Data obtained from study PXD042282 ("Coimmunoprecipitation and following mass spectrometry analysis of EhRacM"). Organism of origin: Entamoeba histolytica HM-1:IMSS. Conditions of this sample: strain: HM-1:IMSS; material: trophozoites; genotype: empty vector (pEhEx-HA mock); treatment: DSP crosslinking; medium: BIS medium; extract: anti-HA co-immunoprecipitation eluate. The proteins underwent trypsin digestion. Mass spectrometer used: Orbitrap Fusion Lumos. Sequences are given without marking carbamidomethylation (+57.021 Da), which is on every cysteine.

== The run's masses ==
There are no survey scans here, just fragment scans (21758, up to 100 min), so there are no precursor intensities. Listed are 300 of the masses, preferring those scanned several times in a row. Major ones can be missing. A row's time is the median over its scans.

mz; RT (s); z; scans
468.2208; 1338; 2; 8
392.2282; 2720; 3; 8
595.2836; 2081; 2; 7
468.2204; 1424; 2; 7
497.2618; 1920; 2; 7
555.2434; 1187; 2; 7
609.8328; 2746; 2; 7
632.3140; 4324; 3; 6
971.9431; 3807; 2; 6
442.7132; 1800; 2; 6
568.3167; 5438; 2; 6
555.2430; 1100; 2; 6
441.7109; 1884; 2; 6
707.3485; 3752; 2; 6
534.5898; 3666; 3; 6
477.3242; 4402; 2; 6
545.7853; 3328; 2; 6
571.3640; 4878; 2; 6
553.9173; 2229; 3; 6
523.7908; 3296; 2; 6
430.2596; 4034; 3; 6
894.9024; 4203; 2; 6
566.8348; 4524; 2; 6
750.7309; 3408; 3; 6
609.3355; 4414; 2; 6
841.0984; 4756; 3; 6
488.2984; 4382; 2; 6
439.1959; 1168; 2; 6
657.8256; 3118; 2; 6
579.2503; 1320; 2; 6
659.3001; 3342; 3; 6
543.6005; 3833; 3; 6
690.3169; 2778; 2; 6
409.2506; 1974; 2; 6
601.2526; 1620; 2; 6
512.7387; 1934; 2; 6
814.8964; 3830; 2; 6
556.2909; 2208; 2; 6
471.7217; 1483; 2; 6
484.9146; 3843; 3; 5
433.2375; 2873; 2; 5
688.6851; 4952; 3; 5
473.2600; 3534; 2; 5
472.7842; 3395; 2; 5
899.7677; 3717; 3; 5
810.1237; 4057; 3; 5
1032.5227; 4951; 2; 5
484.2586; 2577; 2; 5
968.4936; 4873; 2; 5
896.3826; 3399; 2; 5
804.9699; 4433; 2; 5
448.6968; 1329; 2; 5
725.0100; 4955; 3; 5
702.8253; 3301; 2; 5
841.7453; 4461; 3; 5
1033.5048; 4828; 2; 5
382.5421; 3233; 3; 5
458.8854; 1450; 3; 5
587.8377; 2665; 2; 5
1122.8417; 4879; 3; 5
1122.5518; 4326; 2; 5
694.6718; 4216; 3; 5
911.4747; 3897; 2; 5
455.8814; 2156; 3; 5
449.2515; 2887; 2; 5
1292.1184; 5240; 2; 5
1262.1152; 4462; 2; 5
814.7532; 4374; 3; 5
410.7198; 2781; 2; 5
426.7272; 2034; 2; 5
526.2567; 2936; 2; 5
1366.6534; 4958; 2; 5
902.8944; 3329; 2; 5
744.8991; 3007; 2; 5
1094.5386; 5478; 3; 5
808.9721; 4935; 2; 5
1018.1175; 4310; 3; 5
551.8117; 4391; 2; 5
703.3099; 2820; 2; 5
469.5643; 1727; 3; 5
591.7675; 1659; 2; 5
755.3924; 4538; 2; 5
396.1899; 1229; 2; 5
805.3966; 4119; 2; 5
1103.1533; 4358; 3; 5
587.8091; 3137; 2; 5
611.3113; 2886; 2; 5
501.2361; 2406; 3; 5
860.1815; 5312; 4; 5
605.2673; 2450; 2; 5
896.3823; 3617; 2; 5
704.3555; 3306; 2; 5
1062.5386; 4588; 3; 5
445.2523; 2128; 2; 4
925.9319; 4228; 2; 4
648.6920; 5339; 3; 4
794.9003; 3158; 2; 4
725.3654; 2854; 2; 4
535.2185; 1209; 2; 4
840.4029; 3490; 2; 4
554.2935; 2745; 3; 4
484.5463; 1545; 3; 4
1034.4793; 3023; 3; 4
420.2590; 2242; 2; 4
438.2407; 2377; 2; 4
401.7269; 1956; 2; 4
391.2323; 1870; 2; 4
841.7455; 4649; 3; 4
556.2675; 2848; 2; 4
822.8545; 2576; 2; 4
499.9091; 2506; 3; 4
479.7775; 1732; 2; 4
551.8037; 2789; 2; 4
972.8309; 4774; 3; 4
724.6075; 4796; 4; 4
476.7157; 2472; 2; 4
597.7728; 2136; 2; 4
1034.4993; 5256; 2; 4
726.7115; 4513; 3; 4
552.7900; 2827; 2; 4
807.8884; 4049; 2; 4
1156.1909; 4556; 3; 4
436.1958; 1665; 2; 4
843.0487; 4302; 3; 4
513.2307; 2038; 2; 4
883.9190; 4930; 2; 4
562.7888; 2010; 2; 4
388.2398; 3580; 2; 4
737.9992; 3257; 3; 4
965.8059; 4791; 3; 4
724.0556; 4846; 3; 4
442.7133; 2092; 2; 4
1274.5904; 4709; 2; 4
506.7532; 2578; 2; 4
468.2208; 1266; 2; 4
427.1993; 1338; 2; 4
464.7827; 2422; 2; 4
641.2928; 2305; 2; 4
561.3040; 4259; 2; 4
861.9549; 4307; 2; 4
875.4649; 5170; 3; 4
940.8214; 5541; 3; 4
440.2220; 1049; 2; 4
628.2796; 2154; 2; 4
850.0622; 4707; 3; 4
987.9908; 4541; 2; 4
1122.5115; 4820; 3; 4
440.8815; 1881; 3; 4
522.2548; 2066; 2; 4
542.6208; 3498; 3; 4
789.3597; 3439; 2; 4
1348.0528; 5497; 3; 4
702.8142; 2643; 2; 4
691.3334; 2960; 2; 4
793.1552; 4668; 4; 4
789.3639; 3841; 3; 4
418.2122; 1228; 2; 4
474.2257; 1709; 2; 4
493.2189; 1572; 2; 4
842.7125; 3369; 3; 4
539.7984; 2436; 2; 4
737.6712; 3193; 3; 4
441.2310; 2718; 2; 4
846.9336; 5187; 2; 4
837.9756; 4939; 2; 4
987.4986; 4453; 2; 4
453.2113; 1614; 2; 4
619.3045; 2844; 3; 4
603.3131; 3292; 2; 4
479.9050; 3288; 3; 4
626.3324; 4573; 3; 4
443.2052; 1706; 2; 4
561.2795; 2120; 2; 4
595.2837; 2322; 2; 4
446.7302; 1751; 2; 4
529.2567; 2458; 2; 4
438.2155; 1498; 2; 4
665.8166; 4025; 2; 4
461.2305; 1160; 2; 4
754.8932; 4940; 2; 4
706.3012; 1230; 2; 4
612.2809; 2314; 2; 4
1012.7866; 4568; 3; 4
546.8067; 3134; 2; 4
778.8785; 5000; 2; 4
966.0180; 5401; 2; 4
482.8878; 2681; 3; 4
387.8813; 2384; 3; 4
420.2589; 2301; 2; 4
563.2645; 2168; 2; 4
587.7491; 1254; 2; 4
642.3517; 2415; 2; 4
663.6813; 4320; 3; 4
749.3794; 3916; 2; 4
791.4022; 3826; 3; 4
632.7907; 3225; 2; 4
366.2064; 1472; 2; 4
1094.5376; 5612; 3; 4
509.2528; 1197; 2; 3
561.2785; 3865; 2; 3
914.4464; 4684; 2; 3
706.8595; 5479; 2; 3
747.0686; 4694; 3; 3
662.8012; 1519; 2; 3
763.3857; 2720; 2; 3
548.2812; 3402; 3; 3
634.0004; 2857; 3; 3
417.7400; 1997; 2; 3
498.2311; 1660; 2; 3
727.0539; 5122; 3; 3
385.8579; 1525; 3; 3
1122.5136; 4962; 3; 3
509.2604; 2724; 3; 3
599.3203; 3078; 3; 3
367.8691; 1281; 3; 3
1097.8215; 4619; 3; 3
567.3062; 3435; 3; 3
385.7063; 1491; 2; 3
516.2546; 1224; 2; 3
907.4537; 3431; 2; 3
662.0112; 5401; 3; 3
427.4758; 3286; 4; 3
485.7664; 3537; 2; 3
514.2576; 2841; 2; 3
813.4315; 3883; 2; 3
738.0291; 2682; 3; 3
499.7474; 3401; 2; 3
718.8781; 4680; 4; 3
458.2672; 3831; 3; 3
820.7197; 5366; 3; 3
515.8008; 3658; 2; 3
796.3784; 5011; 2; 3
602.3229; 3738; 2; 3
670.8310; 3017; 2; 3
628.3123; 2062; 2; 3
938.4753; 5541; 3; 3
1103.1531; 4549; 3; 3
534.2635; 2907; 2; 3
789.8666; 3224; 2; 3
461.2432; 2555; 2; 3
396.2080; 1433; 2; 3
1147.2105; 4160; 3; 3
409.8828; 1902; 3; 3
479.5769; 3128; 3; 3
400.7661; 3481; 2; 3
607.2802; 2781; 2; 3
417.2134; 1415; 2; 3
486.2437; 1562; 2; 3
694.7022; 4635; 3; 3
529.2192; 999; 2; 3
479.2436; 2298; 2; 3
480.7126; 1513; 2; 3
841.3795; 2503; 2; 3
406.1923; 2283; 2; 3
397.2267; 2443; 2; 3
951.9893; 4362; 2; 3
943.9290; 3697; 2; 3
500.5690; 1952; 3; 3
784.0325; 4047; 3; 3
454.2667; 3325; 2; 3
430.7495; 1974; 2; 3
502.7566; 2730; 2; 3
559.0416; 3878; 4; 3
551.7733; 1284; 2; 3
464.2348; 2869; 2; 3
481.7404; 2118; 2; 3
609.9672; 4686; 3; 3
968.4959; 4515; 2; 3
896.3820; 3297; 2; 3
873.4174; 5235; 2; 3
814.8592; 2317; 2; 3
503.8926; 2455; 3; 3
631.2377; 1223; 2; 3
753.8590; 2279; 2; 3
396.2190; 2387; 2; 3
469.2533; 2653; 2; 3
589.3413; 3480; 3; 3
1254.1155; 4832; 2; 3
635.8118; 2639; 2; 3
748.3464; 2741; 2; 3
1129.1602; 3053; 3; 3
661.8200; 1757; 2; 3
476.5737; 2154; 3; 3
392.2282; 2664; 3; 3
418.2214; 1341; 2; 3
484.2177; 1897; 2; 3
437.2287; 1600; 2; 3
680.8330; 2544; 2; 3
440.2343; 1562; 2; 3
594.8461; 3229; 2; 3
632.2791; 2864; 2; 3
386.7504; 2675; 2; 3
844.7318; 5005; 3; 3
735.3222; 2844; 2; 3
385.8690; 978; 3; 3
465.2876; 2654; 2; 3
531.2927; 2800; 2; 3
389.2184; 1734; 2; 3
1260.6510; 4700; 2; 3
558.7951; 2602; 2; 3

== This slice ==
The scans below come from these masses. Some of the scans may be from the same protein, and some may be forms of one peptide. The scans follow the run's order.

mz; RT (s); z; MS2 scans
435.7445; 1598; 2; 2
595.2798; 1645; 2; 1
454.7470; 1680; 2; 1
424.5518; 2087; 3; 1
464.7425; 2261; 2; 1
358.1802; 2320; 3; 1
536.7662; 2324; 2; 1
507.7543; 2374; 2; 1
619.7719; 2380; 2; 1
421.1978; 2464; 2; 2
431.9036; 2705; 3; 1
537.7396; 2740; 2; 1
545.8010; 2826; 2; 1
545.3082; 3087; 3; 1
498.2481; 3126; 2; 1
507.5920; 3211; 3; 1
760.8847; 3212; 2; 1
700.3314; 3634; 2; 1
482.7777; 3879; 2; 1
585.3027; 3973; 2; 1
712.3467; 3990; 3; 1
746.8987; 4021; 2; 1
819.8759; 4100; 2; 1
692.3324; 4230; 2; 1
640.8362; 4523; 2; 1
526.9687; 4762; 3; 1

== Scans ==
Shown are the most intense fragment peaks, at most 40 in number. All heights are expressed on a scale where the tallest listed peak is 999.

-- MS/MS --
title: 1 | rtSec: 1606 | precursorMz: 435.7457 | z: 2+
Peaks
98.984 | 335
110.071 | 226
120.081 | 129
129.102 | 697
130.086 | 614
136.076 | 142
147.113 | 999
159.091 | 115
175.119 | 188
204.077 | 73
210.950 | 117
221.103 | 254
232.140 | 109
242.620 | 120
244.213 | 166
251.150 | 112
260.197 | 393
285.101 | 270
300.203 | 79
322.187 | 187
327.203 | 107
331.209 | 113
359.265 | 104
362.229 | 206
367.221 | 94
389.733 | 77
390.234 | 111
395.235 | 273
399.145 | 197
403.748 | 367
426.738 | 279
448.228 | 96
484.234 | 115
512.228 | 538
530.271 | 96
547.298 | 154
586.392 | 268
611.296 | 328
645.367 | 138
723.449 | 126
Proposed sequence: M[+15.9949]HNIVLK (secure, 99%)
Peak annotations: 110.071 is imm. H; 129.102 is y1-H2O; 130.086 is y1-NH3; 147.113 is y1; 221.103 is b2-CH4SO; 260.197 is y2; 285.101 is b2; 327.203 is int NIV; 359.265 is y3; 362.229 is y6++; 399.145 is b3; 403.748 is precursor-CH4SO++; 426.738 is precursor-H2O++; 448.228 is b4-CH4SO; 484.234 is a4; 512.228 is b4; 547.298 is b5-CH4SO; 586.392 is y5; 611.296 is b5; 723.449 is y6

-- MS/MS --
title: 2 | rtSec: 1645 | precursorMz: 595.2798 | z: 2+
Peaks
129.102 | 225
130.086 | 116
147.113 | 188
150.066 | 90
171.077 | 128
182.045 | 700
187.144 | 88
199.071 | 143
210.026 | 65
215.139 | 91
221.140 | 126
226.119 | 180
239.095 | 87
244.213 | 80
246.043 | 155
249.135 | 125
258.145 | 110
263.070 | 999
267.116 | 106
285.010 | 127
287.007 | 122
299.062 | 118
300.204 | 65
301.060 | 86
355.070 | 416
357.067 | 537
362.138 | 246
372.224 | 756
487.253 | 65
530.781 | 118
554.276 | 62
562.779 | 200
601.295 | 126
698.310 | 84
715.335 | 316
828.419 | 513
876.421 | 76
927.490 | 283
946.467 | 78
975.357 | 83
Proposed sequence: DM[+15.9949]VLNNDPQK (secure, 99%)
Peak annotations: 129.102 is y1-H2O; 130.086 is y1-NH3; 147.113 is y1; 199.071 is b2-CH4SO; 226.119 is int PQ; 258.145 is y2-NH3; 263.070 is b2; 362.138 is b3; 372.224 is y3; 487.253 is y4; 601.295 is y5; 698.310 is y6-NH3; 715.335 is y6; 828.419 is y7; 927.490 is y8

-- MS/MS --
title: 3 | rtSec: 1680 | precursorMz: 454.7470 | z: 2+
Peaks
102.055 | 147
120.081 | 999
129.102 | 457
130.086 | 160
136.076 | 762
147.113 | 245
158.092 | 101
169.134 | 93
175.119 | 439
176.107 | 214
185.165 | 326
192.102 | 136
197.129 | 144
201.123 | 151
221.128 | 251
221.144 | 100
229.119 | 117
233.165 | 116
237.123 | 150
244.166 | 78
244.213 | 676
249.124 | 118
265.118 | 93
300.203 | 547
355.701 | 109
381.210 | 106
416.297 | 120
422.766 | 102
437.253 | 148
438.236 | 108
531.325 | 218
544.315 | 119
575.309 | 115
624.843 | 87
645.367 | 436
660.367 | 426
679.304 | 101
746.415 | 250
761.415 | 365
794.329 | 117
Proposed sequence: FTEDIKR (secure, 98%)
Peak annotations: 102.055 is imm. E; 120.081 is imm. F; 158.092 is y1-NH3; 175.119 is y1; 221.128 is a2; 249.124 is b2; 381.210 is y6++; 416.297 is y3; 531.325 is y4; 660.367 is y5; 761.415 is y6

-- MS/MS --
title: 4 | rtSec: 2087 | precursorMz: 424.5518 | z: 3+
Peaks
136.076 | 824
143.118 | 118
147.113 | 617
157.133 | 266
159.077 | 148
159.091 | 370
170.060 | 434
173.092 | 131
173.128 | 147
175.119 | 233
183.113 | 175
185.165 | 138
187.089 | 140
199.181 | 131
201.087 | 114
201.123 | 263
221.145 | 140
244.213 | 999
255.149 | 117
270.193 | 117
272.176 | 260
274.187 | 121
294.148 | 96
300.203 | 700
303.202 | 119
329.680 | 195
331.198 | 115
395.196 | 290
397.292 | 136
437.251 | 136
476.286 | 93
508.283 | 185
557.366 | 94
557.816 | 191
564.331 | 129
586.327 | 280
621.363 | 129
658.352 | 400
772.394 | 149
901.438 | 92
Proposed sequence: WIAENPEREK (probable, 90%)
Peak annotations: 147.113 is y1; 159.091 is imm. W; 272.176 is a2; 329.680 is y5++; 658.352 is y5; 772.394 is y6; 901.438 is y7

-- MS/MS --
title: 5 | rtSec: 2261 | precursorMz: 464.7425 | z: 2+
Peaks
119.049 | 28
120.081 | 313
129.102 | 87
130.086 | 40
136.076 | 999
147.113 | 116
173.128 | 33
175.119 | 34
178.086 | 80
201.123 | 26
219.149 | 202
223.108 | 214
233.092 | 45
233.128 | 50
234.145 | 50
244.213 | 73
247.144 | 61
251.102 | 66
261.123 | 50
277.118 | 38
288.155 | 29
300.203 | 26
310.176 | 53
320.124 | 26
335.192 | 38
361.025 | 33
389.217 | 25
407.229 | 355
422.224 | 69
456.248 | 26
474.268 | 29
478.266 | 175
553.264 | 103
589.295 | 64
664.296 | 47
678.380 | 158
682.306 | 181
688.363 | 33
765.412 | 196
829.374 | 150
Proposed sequence: YSSIAPYK (secure, 99%)
Peak annotations: 129.102 is y1-H2O; 130.086 is y1-NH3; 136.076 is imm. Y; 147.113 is y1; 173.128 is int SI-CO; 201.123 is int SI; 223.108 is a2; 233.092 is b2-H2O; 233.128 is int PY-CO; 251.102 is b2; 261.123 is int PY; 288.155 is int SSI; 310.176 is y2; 320.124 is b3-H2O; 389.217 is y3-H2O; 407.229 is y3; 478.266 is y4; 678.380 is y6; 765.412 is y7
Apparently also in the isolation window: VFEMSTSK [z=2] - 234.145 is y2; 247.144 is b2; 335.192 is y3; 422.224 is y4; 553.264 is y5; 682.306 is y6; 829.374 is y7

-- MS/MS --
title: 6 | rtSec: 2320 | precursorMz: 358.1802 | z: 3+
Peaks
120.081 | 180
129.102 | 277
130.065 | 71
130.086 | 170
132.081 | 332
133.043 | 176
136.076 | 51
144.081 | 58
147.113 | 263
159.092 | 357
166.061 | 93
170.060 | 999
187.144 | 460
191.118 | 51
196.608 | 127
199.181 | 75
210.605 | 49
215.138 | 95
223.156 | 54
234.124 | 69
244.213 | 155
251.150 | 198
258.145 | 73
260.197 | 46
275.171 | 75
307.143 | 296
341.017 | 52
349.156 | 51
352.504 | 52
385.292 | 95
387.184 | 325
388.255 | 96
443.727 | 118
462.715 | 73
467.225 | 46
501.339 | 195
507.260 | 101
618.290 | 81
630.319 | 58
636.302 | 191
Proposed sequence: WLHESICK (secure, 99%)
Peak annotations: 129.102 is y1-H2O; 130.086 is y1-NH3; 133.043 is imm. C(cam); 147.113 is y1; 159.092 is imm. W; 307.143 is y2; 352.504 is precursor-NH3+++; 387.184 is y6++; 443.727 is y7++; 467.225 is int LHES; 507.260 is y4; 618.290 is y5-H2O; 636.302 is y5

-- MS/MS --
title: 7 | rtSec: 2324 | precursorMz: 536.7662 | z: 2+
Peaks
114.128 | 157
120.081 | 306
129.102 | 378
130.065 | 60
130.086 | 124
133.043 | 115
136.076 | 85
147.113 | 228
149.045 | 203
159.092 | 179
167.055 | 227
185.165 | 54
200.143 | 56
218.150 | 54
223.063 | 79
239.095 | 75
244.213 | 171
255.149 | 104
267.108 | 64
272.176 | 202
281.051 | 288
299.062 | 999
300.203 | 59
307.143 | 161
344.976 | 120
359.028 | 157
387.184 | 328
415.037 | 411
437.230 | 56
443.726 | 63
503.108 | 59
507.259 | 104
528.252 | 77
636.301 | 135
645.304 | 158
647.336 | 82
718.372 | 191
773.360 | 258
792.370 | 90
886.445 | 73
The same neutral mass as scan 6, at another charge and at about the same time. Recurring here: scan 6's y1, y2, y4, y5, y6++ and y7++.
Proposed sequence: WLHESICK (secure, 99%)
Peak annotations: 129.102 is y1-H2O; 130.086 is y1-NH3; 133.043 is imm. C(cam); 147.113 is y1; 159.092 is imm. W; 272.176 is a2; 307.143 is y2; 387.184 is y6++; 437.230 is b3; 443.726 is y7++; 507.259 is y4; 528.252 is precursor-NH3++; 636.301 is y5; 773.360 is y6; 886.445 is y7

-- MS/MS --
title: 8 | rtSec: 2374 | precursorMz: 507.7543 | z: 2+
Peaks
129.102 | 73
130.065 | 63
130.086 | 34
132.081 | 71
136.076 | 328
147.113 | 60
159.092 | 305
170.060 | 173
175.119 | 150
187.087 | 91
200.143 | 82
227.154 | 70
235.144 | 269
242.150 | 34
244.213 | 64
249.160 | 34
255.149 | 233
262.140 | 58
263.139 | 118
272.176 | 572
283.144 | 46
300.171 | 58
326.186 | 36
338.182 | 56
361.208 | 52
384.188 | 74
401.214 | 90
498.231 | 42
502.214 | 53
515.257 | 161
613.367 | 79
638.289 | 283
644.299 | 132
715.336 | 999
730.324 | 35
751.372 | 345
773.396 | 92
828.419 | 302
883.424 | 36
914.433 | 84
Compared with scan 4, the neutral mass is about 257.14 Da lighter. Moved by the same mass: that scan's y5 to 401.214 (y3 here), y6 to 515.257 (y4 here), y7 to 644.299 (y5 here).
Proposed sequence: WIAENPER (secure, 99%)
Peak annotations: 159.092 is imm. W; 175.119 is y1; 272.176 is a2; 300.171 is b2; 384.188 is y3-NH3; 401.214 is y3; 498.231 is y4-NH3; 515.257 is y4; 644.299 is y5; 715.336 is y6; 828.419 is y7

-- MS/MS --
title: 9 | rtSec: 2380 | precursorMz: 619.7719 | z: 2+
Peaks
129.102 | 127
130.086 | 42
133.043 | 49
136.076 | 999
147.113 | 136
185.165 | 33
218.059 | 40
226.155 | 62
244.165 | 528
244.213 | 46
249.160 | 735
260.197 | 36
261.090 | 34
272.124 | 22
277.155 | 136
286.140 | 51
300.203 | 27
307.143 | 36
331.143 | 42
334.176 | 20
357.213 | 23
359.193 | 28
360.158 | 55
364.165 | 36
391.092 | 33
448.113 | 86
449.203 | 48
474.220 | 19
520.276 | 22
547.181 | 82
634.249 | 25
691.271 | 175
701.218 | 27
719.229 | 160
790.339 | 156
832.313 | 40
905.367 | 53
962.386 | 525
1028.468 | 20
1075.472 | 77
Proposed sequence: YLGDVGCDDPK (secure, 99%)
Peak annotations: 129.102 is y1-H2O; 130.086 is y1-NH3; 133.043 is imm. C(cam); 136.076 is imm. Y; 147.113 is y1; 218.059 is int GC; 226.155 is y2-H2O; 244.165 is y2; 249.160 is a2; 272.124 is int GDV; 277.155 is b2; 286.140 is int LGD; 334.176 is b3; 359.193 is y3; 391.092 is int CDD; 448.113 is int GCDD; 449.203 is b4; 474.220 is y4; 634.249 is y5; 691.271 is y6; 790.339 is y7; 905.367 is y8; 962.386 is y9; 1075.472 is y10

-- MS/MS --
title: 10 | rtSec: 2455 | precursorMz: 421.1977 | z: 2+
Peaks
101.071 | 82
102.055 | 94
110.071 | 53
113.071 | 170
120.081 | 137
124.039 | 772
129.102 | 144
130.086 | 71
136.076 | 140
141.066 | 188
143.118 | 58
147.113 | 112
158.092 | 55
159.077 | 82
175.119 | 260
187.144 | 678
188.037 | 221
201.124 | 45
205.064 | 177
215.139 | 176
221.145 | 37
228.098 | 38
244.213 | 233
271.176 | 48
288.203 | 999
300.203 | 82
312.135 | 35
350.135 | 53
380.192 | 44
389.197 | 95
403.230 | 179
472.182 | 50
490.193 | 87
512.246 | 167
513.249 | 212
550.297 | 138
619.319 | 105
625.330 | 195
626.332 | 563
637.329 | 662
Proposed sequence: GM[+15.9949]SFDIR (secure, 99%)
Peak annotations: 120.081 is imm. F; 141.066 is b2-CH4SO; 158.092 is y1-NH3; 175.119 is y1; 205.064 is b2; 228.098 is b3-CH4SO; 271.176 is y2-NH3; 288.203 is y2; 350.135 is int SFD; 389.197 is precursor-CH4SO++; 403.230 is y3; 490.193 is b5-CH4SO; 550.297 is y4; 619.319 is y5-H2O; 637.329 is y5

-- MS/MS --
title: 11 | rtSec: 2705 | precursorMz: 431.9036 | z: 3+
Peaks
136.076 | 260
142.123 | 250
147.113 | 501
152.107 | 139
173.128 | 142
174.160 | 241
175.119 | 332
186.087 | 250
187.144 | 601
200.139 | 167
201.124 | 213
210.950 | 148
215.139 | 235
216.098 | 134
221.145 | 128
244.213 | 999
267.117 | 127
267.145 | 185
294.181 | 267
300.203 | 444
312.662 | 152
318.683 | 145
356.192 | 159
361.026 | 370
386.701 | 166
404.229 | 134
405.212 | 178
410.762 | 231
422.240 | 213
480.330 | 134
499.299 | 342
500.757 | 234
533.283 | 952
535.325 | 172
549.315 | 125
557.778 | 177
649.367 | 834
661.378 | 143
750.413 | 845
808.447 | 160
Proposed sequence: KEDIFKPNFR (probable, 90%)
Peak annotations: 175.119 is y1; 267.145 is y4++; 533.283 is y4; 661.378 is y5; 808.447 is y6
Apparently also in the isolation window: LTNIQFK [z=2] - 147.113 is y1; 215.139 is b2; 294.181 is y2; 422.240 is y3; 535.325 is y4; 649.367 is y5; 750.413 is y6

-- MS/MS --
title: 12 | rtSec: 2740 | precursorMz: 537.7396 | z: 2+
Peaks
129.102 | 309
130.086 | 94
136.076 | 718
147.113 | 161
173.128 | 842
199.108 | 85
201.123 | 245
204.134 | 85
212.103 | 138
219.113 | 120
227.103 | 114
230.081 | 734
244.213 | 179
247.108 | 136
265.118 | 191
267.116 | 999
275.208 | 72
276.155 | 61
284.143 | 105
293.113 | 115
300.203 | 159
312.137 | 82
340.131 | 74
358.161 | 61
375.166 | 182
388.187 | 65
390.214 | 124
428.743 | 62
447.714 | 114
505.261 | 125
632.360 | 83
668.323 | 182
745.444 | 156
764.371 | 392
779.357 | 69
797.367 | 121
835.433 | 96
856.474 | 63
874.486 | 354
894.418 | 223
Proposed sequence: YM[+15.9949]PNYWGK (secure, 99%)
Peak annotations: 129.102 is y1-H2O; 130.086 is y1-NH3; 136.076 is imm. Y; 147.113 is y1; 204.134 is y2; 247.108 is b2-CH4SO; 390.214 is y3; 764.371 is y6

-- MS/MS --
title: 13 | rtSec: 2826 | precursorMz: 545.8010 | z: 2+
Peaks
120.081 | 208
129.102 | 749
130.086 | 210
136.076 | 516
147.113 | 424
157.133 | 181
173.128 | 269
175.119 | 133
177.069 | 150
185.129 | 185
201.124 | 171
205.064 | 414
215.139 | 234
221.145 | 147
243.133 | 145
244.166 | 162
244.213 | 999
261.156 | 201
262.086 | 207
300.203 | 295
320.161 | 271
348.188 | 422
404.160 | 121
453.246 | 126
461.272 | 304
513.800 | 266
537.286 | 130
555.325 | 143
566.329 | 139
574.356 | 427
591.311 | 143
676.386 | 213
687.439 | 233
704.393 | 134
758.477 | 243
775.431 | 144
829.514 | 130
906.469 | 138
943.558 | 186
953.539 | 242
Proposed sequence: M[+15.9949]GGAAILLSNK (secure, 99%)
Peak annotations: 129.102 is y1-H2O; 130.086 is y1-NH3; 147.113 is y1; 177.069 is a2; 205.064 is b2; 261.156 is y2; 262.086 is b3; 348.188 is y3; 404.160 is b5; 453.246 is b6-CH4SO; 461.272 is y4; 513.800 is precursor-CH4SO++; 537.286 is precursor-NH3++; 566.329 is b7-CH4SO; 574.356 is y5; 687.439 is y6; 758.477 is y7; 829.514 is y8; 943.558 is y10

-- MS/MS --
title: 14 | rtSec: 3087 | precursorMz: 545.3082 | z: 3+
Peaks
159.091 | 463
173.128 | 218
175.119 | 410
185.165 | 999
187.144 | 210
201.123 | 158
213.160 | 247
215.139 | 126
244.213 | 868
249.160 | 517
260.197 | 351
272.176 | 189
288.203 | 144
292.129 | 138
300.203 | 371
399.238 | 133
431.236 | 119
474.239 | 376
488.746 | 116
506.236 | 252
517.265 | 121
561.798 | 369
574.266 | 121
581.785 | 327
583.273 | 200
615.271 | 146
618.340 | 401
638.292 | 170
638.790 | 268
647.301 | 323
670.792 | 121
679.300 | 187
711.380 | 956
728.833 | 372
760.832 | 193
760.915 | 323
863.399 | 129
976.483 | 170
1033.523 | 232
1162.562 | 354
Proposed sequence: IVWIHREPVDEIK (probable, 90%)
Peak annotations: 159.091 is imm. W; 185.165 is a2; 213.160 is b2; 260.197 is y2; 399.238 is b3; 561.798 is y9++; 618.340 is y10++; 711.380 is y11++; 760.915 is y12++

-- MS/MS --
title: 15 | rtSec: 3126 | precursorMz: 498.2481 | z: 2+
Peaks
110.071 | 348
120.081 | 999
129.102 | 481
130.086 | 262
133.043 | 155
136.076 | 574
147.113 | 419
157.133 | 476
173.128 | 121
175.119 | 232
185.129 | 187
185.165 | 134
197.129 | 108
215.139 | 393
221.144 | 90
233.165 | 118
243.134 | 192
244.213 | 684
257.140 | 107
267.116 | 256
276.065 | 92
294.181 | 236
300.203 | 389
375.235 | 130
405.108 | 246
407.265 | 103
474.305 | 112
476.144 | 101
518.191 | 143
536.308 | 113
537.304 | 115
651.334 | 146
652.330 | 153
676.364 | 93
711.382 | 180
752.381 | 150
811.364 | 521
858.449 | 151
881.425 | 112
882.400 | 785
Proposed sequence: IACDELFK (secure, 99%)
Peak annotations: 120.081 is imm. F; 129.102 is y1-H2O; 130.086 is y1-NH3; 133.043 is imm. C(cam); 147.113 is y1; 157.133 is a2; 185.129 is b2; 215.139 is int EL-CO; 243.134 is int EL; 276.065 is int CD; 294.181 is y2; 405.108 is int CDE; 407.265 is y3; 476.144 is int ACDE; 518.191 is int CDEL; 536.308 is y4; 651.334 is y5; 811.364 is y6; 882.400 is y7

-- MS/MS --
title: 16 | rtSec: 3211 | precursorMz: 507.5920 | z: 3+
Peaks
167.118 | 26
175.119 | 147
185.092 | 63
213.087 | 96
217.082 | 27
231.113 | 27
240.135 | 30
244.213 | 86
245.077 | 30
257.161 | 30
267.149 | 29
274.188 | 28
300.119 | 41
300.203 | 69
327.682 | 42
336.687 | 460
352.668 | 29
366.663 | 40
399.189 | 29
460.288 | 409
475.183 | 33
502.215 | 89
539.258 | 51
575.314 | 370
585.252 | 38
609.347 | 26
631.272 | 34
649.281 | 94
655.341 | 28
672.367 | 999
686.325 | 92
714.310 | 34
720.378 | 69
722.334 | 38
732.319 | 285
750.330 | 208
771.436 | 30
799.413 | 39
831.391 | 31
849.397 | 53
Proposed sequence: KEDEFTVPDSVVR (secure, 99%)
Peak annotations: 175.119 is y1; 185.092 is int PD-CO; 213.087 is int PD; 217.082 is int ED-CO; 240.135 is b2-H2O; 245.077 is int ED; 257.161 is y2-NH3; 274.188 is y2; 300.119 is int PDS; 327.682 is y6-H2O++; 336.687 is y6++; 366.663 is b6-H2O++; 399.189 is int VPDS; 460.288 is y4; 502.215 is b4; 575.314 is y5; 631.272 is b5-H2O; 649.281 is b5; 655.341 is y6-NH3; 672.367 is y6; 722.334 is a6; 732.319 is b6-H2O; 750.330 is b6; 771.436 is y7; 831.391 is b7-H2O; 849.397 is b7

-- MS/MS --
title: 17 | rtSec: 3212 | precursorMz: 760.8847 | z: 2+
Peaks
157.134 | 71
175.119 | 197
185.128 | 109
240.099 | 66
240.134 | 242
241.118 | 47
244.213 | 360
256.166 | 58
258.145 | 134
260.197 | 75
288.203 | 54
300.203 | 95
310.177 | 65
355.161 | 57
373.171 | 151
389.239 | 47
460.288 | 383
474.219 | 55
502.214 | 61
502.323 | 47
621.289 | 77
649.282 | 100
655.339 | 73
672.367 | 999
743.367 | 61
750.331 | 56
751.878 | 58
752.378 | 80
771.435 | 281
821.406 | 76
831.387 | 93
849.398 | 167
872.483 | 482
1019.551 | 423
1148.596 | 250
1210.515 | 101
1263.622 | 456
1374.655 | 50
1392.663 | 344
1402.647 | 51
Same neutral mass as scan 16, at another charge and at about the same time. Recurring here: scan 16's b4, b5, b6, b7, y1, y4, y6 and y7.
Proposed sequence: KEDEFTVPDSVVR (secure, 99%)
Peak annotations: 175.119 is y1; 240.134 is b2-H2O; 241.118 is b2-NH3; 258.145 is b2; 355.161 is b3-H2O; 373.171 is b3; 460.288 is y4; 474.219 is a4; 502.214 is b4; 621.289 is a5; 649.282 is b5; 655.339 is y6-NH3; 672.367 is y6; 750.331 is b6; 751.878 is precursor-H2O++; 752.378 is precursor-H2O++ isotope; 771.435 is y7; 821.406 is a7; 831.387 is b7-H2O; 849.398 is b7; 872.483 is y8; 1019.551 is y9; 1148.596 is y10; 1263.622 is y11; 1374.655 is y12-H2O; 1392.663 is y12

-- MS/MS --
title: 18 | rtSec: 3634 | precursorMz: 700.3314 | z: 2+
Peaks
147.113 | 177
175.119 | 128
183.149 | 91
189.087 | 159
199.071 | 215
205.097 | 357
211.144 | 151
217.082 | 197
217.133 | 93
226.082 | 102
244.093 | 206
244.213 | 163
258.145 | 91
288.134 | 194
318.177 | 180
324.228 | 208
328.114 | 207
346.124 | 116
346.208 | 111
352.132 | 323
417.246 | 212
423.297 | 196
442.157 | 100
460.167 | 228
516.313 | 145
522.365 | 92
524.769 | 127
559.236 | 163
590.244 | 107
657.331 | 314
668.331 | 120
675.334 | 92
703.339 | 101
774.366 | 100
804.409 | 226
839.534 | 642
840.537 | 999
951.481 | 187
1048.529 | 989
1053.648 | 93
Proposed sequence: FGM[+15.9949]PFTDELAQK (secure, 99%)
Peak annotations: 147.113 is y1; 205.097 is b2; 258.145 is y2-NH3; 288.134 is b3-CH4SO; 346.208 is y3; 352.132 is b3; 524.769 is y9++; 590.244 is int PFTDE; 668.331 is precursor-CH4SO++; 804.409 is y7; 951.481 is y8; 1048.529 is y9
Apparently also in the isolation window: DTENVPIIVVGNK [z=2] - 217.082 is b2; 318.177 is y3; 346.124 is b3; 417.246 is y4; 460.167 is b4; 516.313 is y5; 559.236 is b5; 839.534 is y8

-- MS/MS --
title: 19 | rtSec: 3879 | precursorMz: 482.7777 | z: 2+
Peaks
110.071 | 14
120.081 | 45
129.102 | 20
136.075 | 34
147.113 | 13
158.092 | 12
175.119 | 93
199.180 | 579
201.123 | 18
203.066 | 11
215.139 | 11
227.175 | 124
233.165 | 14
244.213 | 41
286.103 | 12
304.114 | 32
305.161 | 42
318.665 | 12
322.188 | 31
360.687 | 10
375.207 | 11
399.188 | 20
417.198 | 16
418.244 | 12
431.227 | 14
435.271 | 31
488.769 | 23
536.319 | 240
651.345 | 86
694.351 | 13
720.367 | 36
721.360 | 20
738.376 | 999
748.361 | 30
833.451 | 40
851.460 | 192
Proposed sequence: LLSDTLFR (secure, 99%)
Peak annotations: 120.081 is imm. F; 158.092 is y1-NH3; 175.119 is y1; 199.180 is a2; 201.123 is int LS; 203.066 is int SD; 215.139 is int TL; 227.175 is b2; 286.103 is int SDT-H2O; 304.114 is int SDT; 305.161 is y2-NH3; 322.188 is y2; 360.687 is y6-H2O++; 417.198 is int LSDT; 418.244 is y3-NH3; 435.271 is y3; 536.319 is y4; 651.345 is y5; 720.367 is y6-H2O; 738.376 is y6; 833.451 is y7-H2O; 851.460 is y7

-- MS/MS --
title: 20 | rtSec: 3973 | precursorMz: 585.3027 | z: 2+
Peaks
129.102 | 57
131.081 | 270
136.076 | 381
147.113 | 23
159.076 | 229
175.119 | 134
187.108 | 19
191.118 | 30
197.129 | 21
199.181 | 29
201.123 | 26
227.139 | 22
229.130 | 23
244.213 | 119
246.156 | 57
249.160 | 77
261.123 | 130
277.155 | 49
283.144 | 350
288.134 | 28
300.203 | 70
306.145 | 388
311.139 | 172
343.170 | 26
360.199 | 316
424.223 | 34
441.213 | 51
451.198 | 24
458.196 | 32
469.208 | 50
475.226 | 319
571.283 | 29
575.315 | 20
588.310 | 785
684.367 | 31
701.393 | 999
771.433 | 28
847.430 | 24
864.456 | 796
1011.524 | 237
Proposed sequence: SAFYLLDNAR (secure, 99%)
Peak annotations: 131.081 is a2; 136.076 is imm. Y; 159.076 is b2; 175.119 is y1; 229.130 is y2-NH3; 246.156 is y2; 249.160 is int YL-CO; 277.155 is int YL; 283.144 is int FY-CO; 288.134 is b3-H2O; 306.145 is b3; 311.139 is int FY; 343.170 is y3-NH3; 360.199 is y3; 424.223 is y7-NH3++; 441.213 is a4; 451.198 is b4-H2O; 458.196 is y4-NH3; 469.208 is b4; 475.226 is y4; 571.283 is y5-NH3; 588.310 is y5; 684.367 is y6-NH3; 701.393 is y6; 847.430 is y7-NH3; 864.456 is y7; 1011.524 is y8

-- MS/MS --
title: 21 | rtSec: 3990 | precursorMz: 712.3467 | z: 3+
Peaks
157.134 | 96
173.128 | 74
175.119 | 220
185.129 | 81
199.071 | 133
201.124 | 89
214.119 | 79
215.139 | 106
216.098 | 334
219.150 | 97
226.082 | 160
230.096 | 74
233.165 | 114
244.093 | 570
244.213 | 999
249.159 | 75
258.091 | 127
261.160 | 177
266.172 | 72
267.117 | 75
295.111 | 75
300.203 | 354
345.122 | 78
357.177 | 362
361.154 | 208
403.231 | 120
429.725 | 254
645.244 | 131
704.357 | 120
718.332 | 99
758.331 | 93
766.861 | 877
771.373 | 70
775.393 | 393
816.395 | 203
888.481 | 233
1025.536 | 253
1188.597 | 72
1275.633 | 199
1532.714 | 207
Proposed sequence: NELFVPCSYHIASVDVER (secure, 99%)
Peak annotations: 157.134 is int IA-CO; 175.119 is y1; 185.129 is int IA; 216.098 is a2; 226.082 is b2-H2O; 230.096 is int PC-CO; 233.165 is int LF-CO; 244.093 is b2; 258.091 is int PC; 261.160 is int LF; 345.122 is int PCS; 357.177 is b3; 403.231 is y3; 645.244 is int PCSYH; 704.357 is y6; 718.332 is y12++; 758.331 is int PCSYHI; 766.861 is y13++; 775.393 is y7; 816.395 is y14++; 888.481 is y8; 1025.536 is y9; 1188.597 is y10; 1275.633 is y11; 1532.714 is y13

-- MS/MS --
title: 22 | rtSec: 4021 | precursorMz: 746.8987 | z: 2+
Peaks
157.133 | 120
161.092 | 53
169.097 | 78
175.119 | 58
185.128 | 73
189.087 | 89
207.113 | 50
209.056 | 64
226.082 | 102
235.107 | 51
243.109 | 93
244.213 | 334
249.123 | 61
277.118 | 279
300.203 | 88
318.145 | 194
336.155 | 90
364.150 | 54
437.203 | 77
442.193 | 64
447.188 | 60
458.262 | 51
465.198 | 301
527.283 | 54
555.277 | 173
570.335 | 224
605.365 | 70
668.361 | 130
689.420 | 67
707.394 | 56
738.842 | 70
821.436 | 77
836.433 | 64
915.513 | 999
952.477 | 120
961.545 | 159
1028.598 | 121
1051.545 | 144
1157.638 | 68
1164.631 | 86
Proposed sequence: TSFEIPESQLITK (probable, 90%)
Peak annotations: 161.092 is a2; 189.087 is b2; 207.113 is int SF-CO; 235.107 is int SF; 249.123 is int FE-CO; 277.118 is int FE; 318.145 is b3-H2O; 336.155 is b3; 364.150 is int SFE; 437.203 is a4; 442.193 is int PESQ; 447.188 is b4-H2O; 458.262 is y8++; 465.198 is b4; 555.277 is int PESQL; 668.361 is int PESQLI; 689.420 is y6; 915.513 is y8; 1028.598 is y9; 1157.638 is y10

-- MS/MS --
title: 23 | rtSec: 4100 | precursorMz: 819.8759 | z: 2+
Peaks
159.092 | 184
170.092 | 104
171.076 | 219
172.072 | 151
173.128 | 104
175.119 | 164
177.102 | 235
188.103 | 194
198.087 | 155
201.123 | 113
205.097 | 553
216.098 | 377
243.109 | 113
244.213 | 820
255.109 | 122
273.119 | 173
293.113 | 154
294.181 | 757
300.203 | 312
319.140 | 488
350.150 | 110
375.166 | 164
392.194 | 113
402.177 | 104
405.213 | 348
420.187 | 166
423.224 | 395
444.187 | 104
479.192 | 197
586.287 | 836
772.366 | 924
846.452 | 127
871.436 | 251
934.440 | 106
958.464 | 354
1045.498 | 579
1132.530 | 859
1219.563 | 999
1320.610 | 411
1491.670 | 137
Proposed sequence: FGNTSSSSVWYEFK (secure, 99%)
Peak annotations: 159.092 is imm. W; 172.072 is int GN; 177.102 is a2; 188.103 is int NT-CO; 198.087 is int NT-H2O; 205.097 is b2; 216.098 is int NT; 255.109 is int GNT-H2O; 273.119 is int GNT; 293.113 is int YE; 294.181 is y2; 319.140 is b3; 350.150 is int WY; 392.194 is a4; 402.177 is b4-H2O; 405.213 is y3-H2O; 420.187 is b4; 423.224 is y3; 479.192 is int WYE; 586.287 is y4; 772.366 is y5; 871.436 is y6; 958.464 is y7; 1045.498 is y8; 1132.530 is y9; 1219.563 is y10; 1320.610 is y11; 1491.670 is y13

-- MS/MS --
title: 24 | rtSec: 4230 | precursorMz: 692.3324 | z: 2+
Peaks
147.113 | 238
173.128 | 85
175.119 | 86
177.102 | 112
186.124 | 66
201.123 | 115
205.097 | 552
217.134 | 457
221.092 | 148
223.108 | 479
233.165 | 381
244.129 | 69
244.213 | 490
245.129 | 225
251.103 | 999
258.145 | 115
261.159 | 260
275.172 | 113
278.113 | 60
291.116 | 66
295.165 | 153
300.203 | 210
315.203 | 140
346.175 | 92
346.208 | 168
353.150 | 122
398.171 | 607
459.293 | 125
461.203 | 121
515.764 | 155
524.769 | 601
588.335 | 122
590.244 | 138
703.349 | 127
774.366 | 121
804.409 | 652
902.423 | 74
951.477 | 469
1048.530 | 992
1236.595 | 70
Relative to scan 18, the neutral mass is about 16.00 Da lighter. The peaks in common include that scan's b2, y1, y3, y7, y8, y9 and y9++.
Proposed sequence: FGMPFTDELAQK (secure, 99%)
Peak annotations: 147.113 is y1; 177.102 is a2; 205.097 is b2; 217.134 is int PF-CO; 245.129 is int PF; 258.145 is y2-NH3; 275.172 is y2; 346.175 is int PFT; 346.208 is y3; 459.293 is y4; 461.203 is int PFTD; 515.764 is y9-H2O++; 524.769 is y9++; 588.335 is y5; 590.244 is int PFTDE; 804.409 is y7; 951.477 is y8; 1048.530 is y9; 1236.595 is y11

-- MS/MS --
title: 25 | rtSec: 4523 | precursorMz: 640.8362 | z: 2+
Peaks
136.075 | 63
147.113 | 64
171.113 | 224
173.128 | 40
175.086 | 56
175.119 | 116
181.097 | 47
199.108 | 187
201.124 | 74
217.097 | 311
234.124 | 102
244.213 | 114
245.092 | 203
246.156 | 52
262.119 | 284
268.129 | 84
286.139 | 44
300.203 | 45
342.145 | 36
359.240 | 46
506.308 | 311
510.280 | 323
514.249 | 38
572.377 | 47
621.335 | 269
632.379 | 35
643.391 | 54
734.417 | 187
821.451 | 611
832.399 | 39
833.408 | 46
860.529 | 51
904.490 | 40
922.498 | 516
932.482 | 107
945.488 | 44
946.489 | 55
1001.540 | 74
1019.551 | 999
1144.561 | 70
Proposed sequence: FNPTSLDFLAR (secure, 99%)
Peak annotations: 171.113 is int PT-CO; 173.128 is int SL-CO; 175.119 is y1; 181.097 is int PT-H2O; 199.108 is int PT; 201.124 is int SL; 234.124 is a2; 245.092 is b2-NH3; 246.156 is y2; 262.119 is b2; 268.129 is int PTS-H2O; 286.139 is int PTS; 342.145 is b3-NH3; 359.240 is y3; 506.308 is y4; 510.280 is y9++; 514.249 is int PTSLD; 621.335 is y5; 734.417 is y6; 821.451 is y7; 904.490 is y8-H2O; 922.498 is y8; 1001.540 is y9-H2O; 1019.551 is y9

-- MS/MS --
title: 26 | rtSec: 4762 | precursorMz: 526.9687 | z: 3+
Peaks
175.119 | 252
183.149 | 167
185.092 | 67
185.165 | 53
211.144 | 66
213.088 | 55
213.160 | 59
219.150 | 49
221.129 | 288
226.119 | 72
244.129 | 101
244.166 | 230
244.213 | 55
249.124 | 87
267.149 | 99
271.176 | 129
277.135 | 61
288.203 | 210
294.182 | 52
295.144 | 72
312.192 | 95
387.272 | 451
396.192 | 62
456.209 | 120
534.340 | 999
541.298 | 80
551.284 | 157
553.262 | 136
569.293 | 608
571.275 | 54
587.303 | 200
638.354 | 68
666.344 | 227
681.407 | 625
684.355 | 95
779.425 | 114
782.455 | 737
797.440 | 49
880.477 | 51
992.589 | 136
Proposed sequence: ETDKIPITFFVLR (secure, 99%)
Peak annotations: 175.119 is y1; 183.149 is int IP-CO; 185.165 is int VL-CO; 211.144 is int IP; 213.088 is b2-H2O; 213.160 is int VL; 221.129 is int TF-CO; 244.129 is int DK; 249.124 is int TF; 267.149 is int FF-CO; 271.176 is y2-NH3; 288.203 is y2; 294.182 is int PIT-H2O; 295.144 is int FF; 312.192 is int PIT; 387.272 is y3; 396.192 is int TFF; 456.209 is b4-H2O; 534.340 is y4; 569.293 is b5-H2O; 587.303 is b5; 666.344 is b6-H2O; 681.407 is y5; 684.355 is b6; 779.425 is b7-H2O; 782.455 is y6; 797.440 is b7; 880.477 is b8-H2O; 992.589 is y8

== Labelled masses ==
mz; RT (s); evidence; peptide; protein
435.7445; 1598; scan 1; M[+15.9949]HNIVLK; Sulfotransferase (C4M3P6)
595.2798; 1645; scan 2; DM[+15.9949]VLNNDPQK; Sulfotransferase (C4M3P6)
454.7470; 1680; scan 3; FTEDIKR; 3-ketoacyl-CoA synthase (C4M5I2)
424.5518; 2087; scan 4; WIAENPEREK; Sulfotransferase (C4M3P6)
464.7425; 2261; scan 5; YSSIAPYK; 3-ketoacyl-CoA synthase (C4M5I2)
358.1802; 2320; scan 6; WLHESICK; Sulfotransferase (C4M3P6)
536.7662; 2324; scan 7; WLHESICK; Sulfotransferase (C4M3P6)
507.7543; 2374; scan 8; WIAENPER; Sulfotransferase (C4M3P6)
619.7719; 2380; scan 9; YLGDVGCDDPK; Sulfotransferase (C4M3P6)
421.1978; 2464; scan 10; GM[+15.9949]SFDIR; COP9 signalosome subunit, putative (C4LU38)
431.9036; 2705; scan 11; KEDIFKPNFR; 3-ketoacyl-CoA synthase (C4M5I2)
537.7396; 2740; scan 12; YM[+15.9949]PNYWGK; Sulfotransferase (C4M3P6)
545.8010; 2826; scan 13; M[+15.9949]GGAAILLSNK; 3-ketoacyl-CoA synthase (C4M5I2)
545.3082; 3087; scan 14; IVWIHREPVDEIK; Sulfotransferase (C4M3P6)
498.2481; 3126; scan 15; IACDELFK; 3-ketoacyl-CoA synthase (C4M5I2)
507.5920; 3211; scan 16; KEDEFTVPDSVVR; Sulfotransferase (C4M3P6)
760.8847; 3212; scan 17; KEDEFTVPDSVVR; Sulfotransferase (C4M3P6)
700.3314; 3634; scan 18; FGM[+15.9949]PFTDELAQK; Sulfotransferase (C4M3P6)
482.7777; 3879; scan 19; LLSDTLFR; 3-ketoacyl-CoA synthase (C4M5I2)
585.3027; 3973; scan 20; SAFYLLDNAR; Sulfotransferase (C4M3P6)
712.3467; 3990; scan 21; NELFVPCSYHIASVDVER; COP9 signalosome subunit, putative (C4LU38)
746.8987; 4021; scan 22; TSFEIPESQLITK; COP9 signalosome subunit, putative (C4LU38)
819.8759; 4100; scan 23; FGNTSSSSVWYEFK; 3-ketoacyl-CoA synthase (C4M5I2)
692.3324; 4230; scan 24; FGMPFTDELAQK; Sulfotransferase (C4M3P6)
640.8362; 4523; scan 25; FNPTSLDFLAR; 3-ketoacyl-CoA synthase (C4M5I2)
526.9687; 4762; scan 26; ETDKIPITFFVLR; COP9 signalosome subunit, putative (C4LU38)

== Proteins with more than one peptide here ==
- Scans 1, 2, 4, 6, 7, 8, 9, 12, 14, 16, 17, 18, 20 and 24: 11 peptides of Sulfotransferase (EHI_140740, C4M3P6). These scans cover residues 289-311, 314-339, 348-357, 382-393, 396-405, 413-425 and 438-445 of its 446 residues.
- Scans 3, 5, 11, 13, 15, 19, 23 and 25: 8 peptides of 3-ketoacyl-CoA synthase (EHI_111000, C4M5I2). These scans cover residues 135-152, 191-198, 291-309, 312-319, 398-407 and 447-460 of its 494 residues.
- Scans 10, 21, 22 and 26: 4 peptides of COP9 signalosome subunit, putative (EHI_068470, C4LU38). These scans cover residues 52-64, 125-155 and 287-293 of its 310 residues.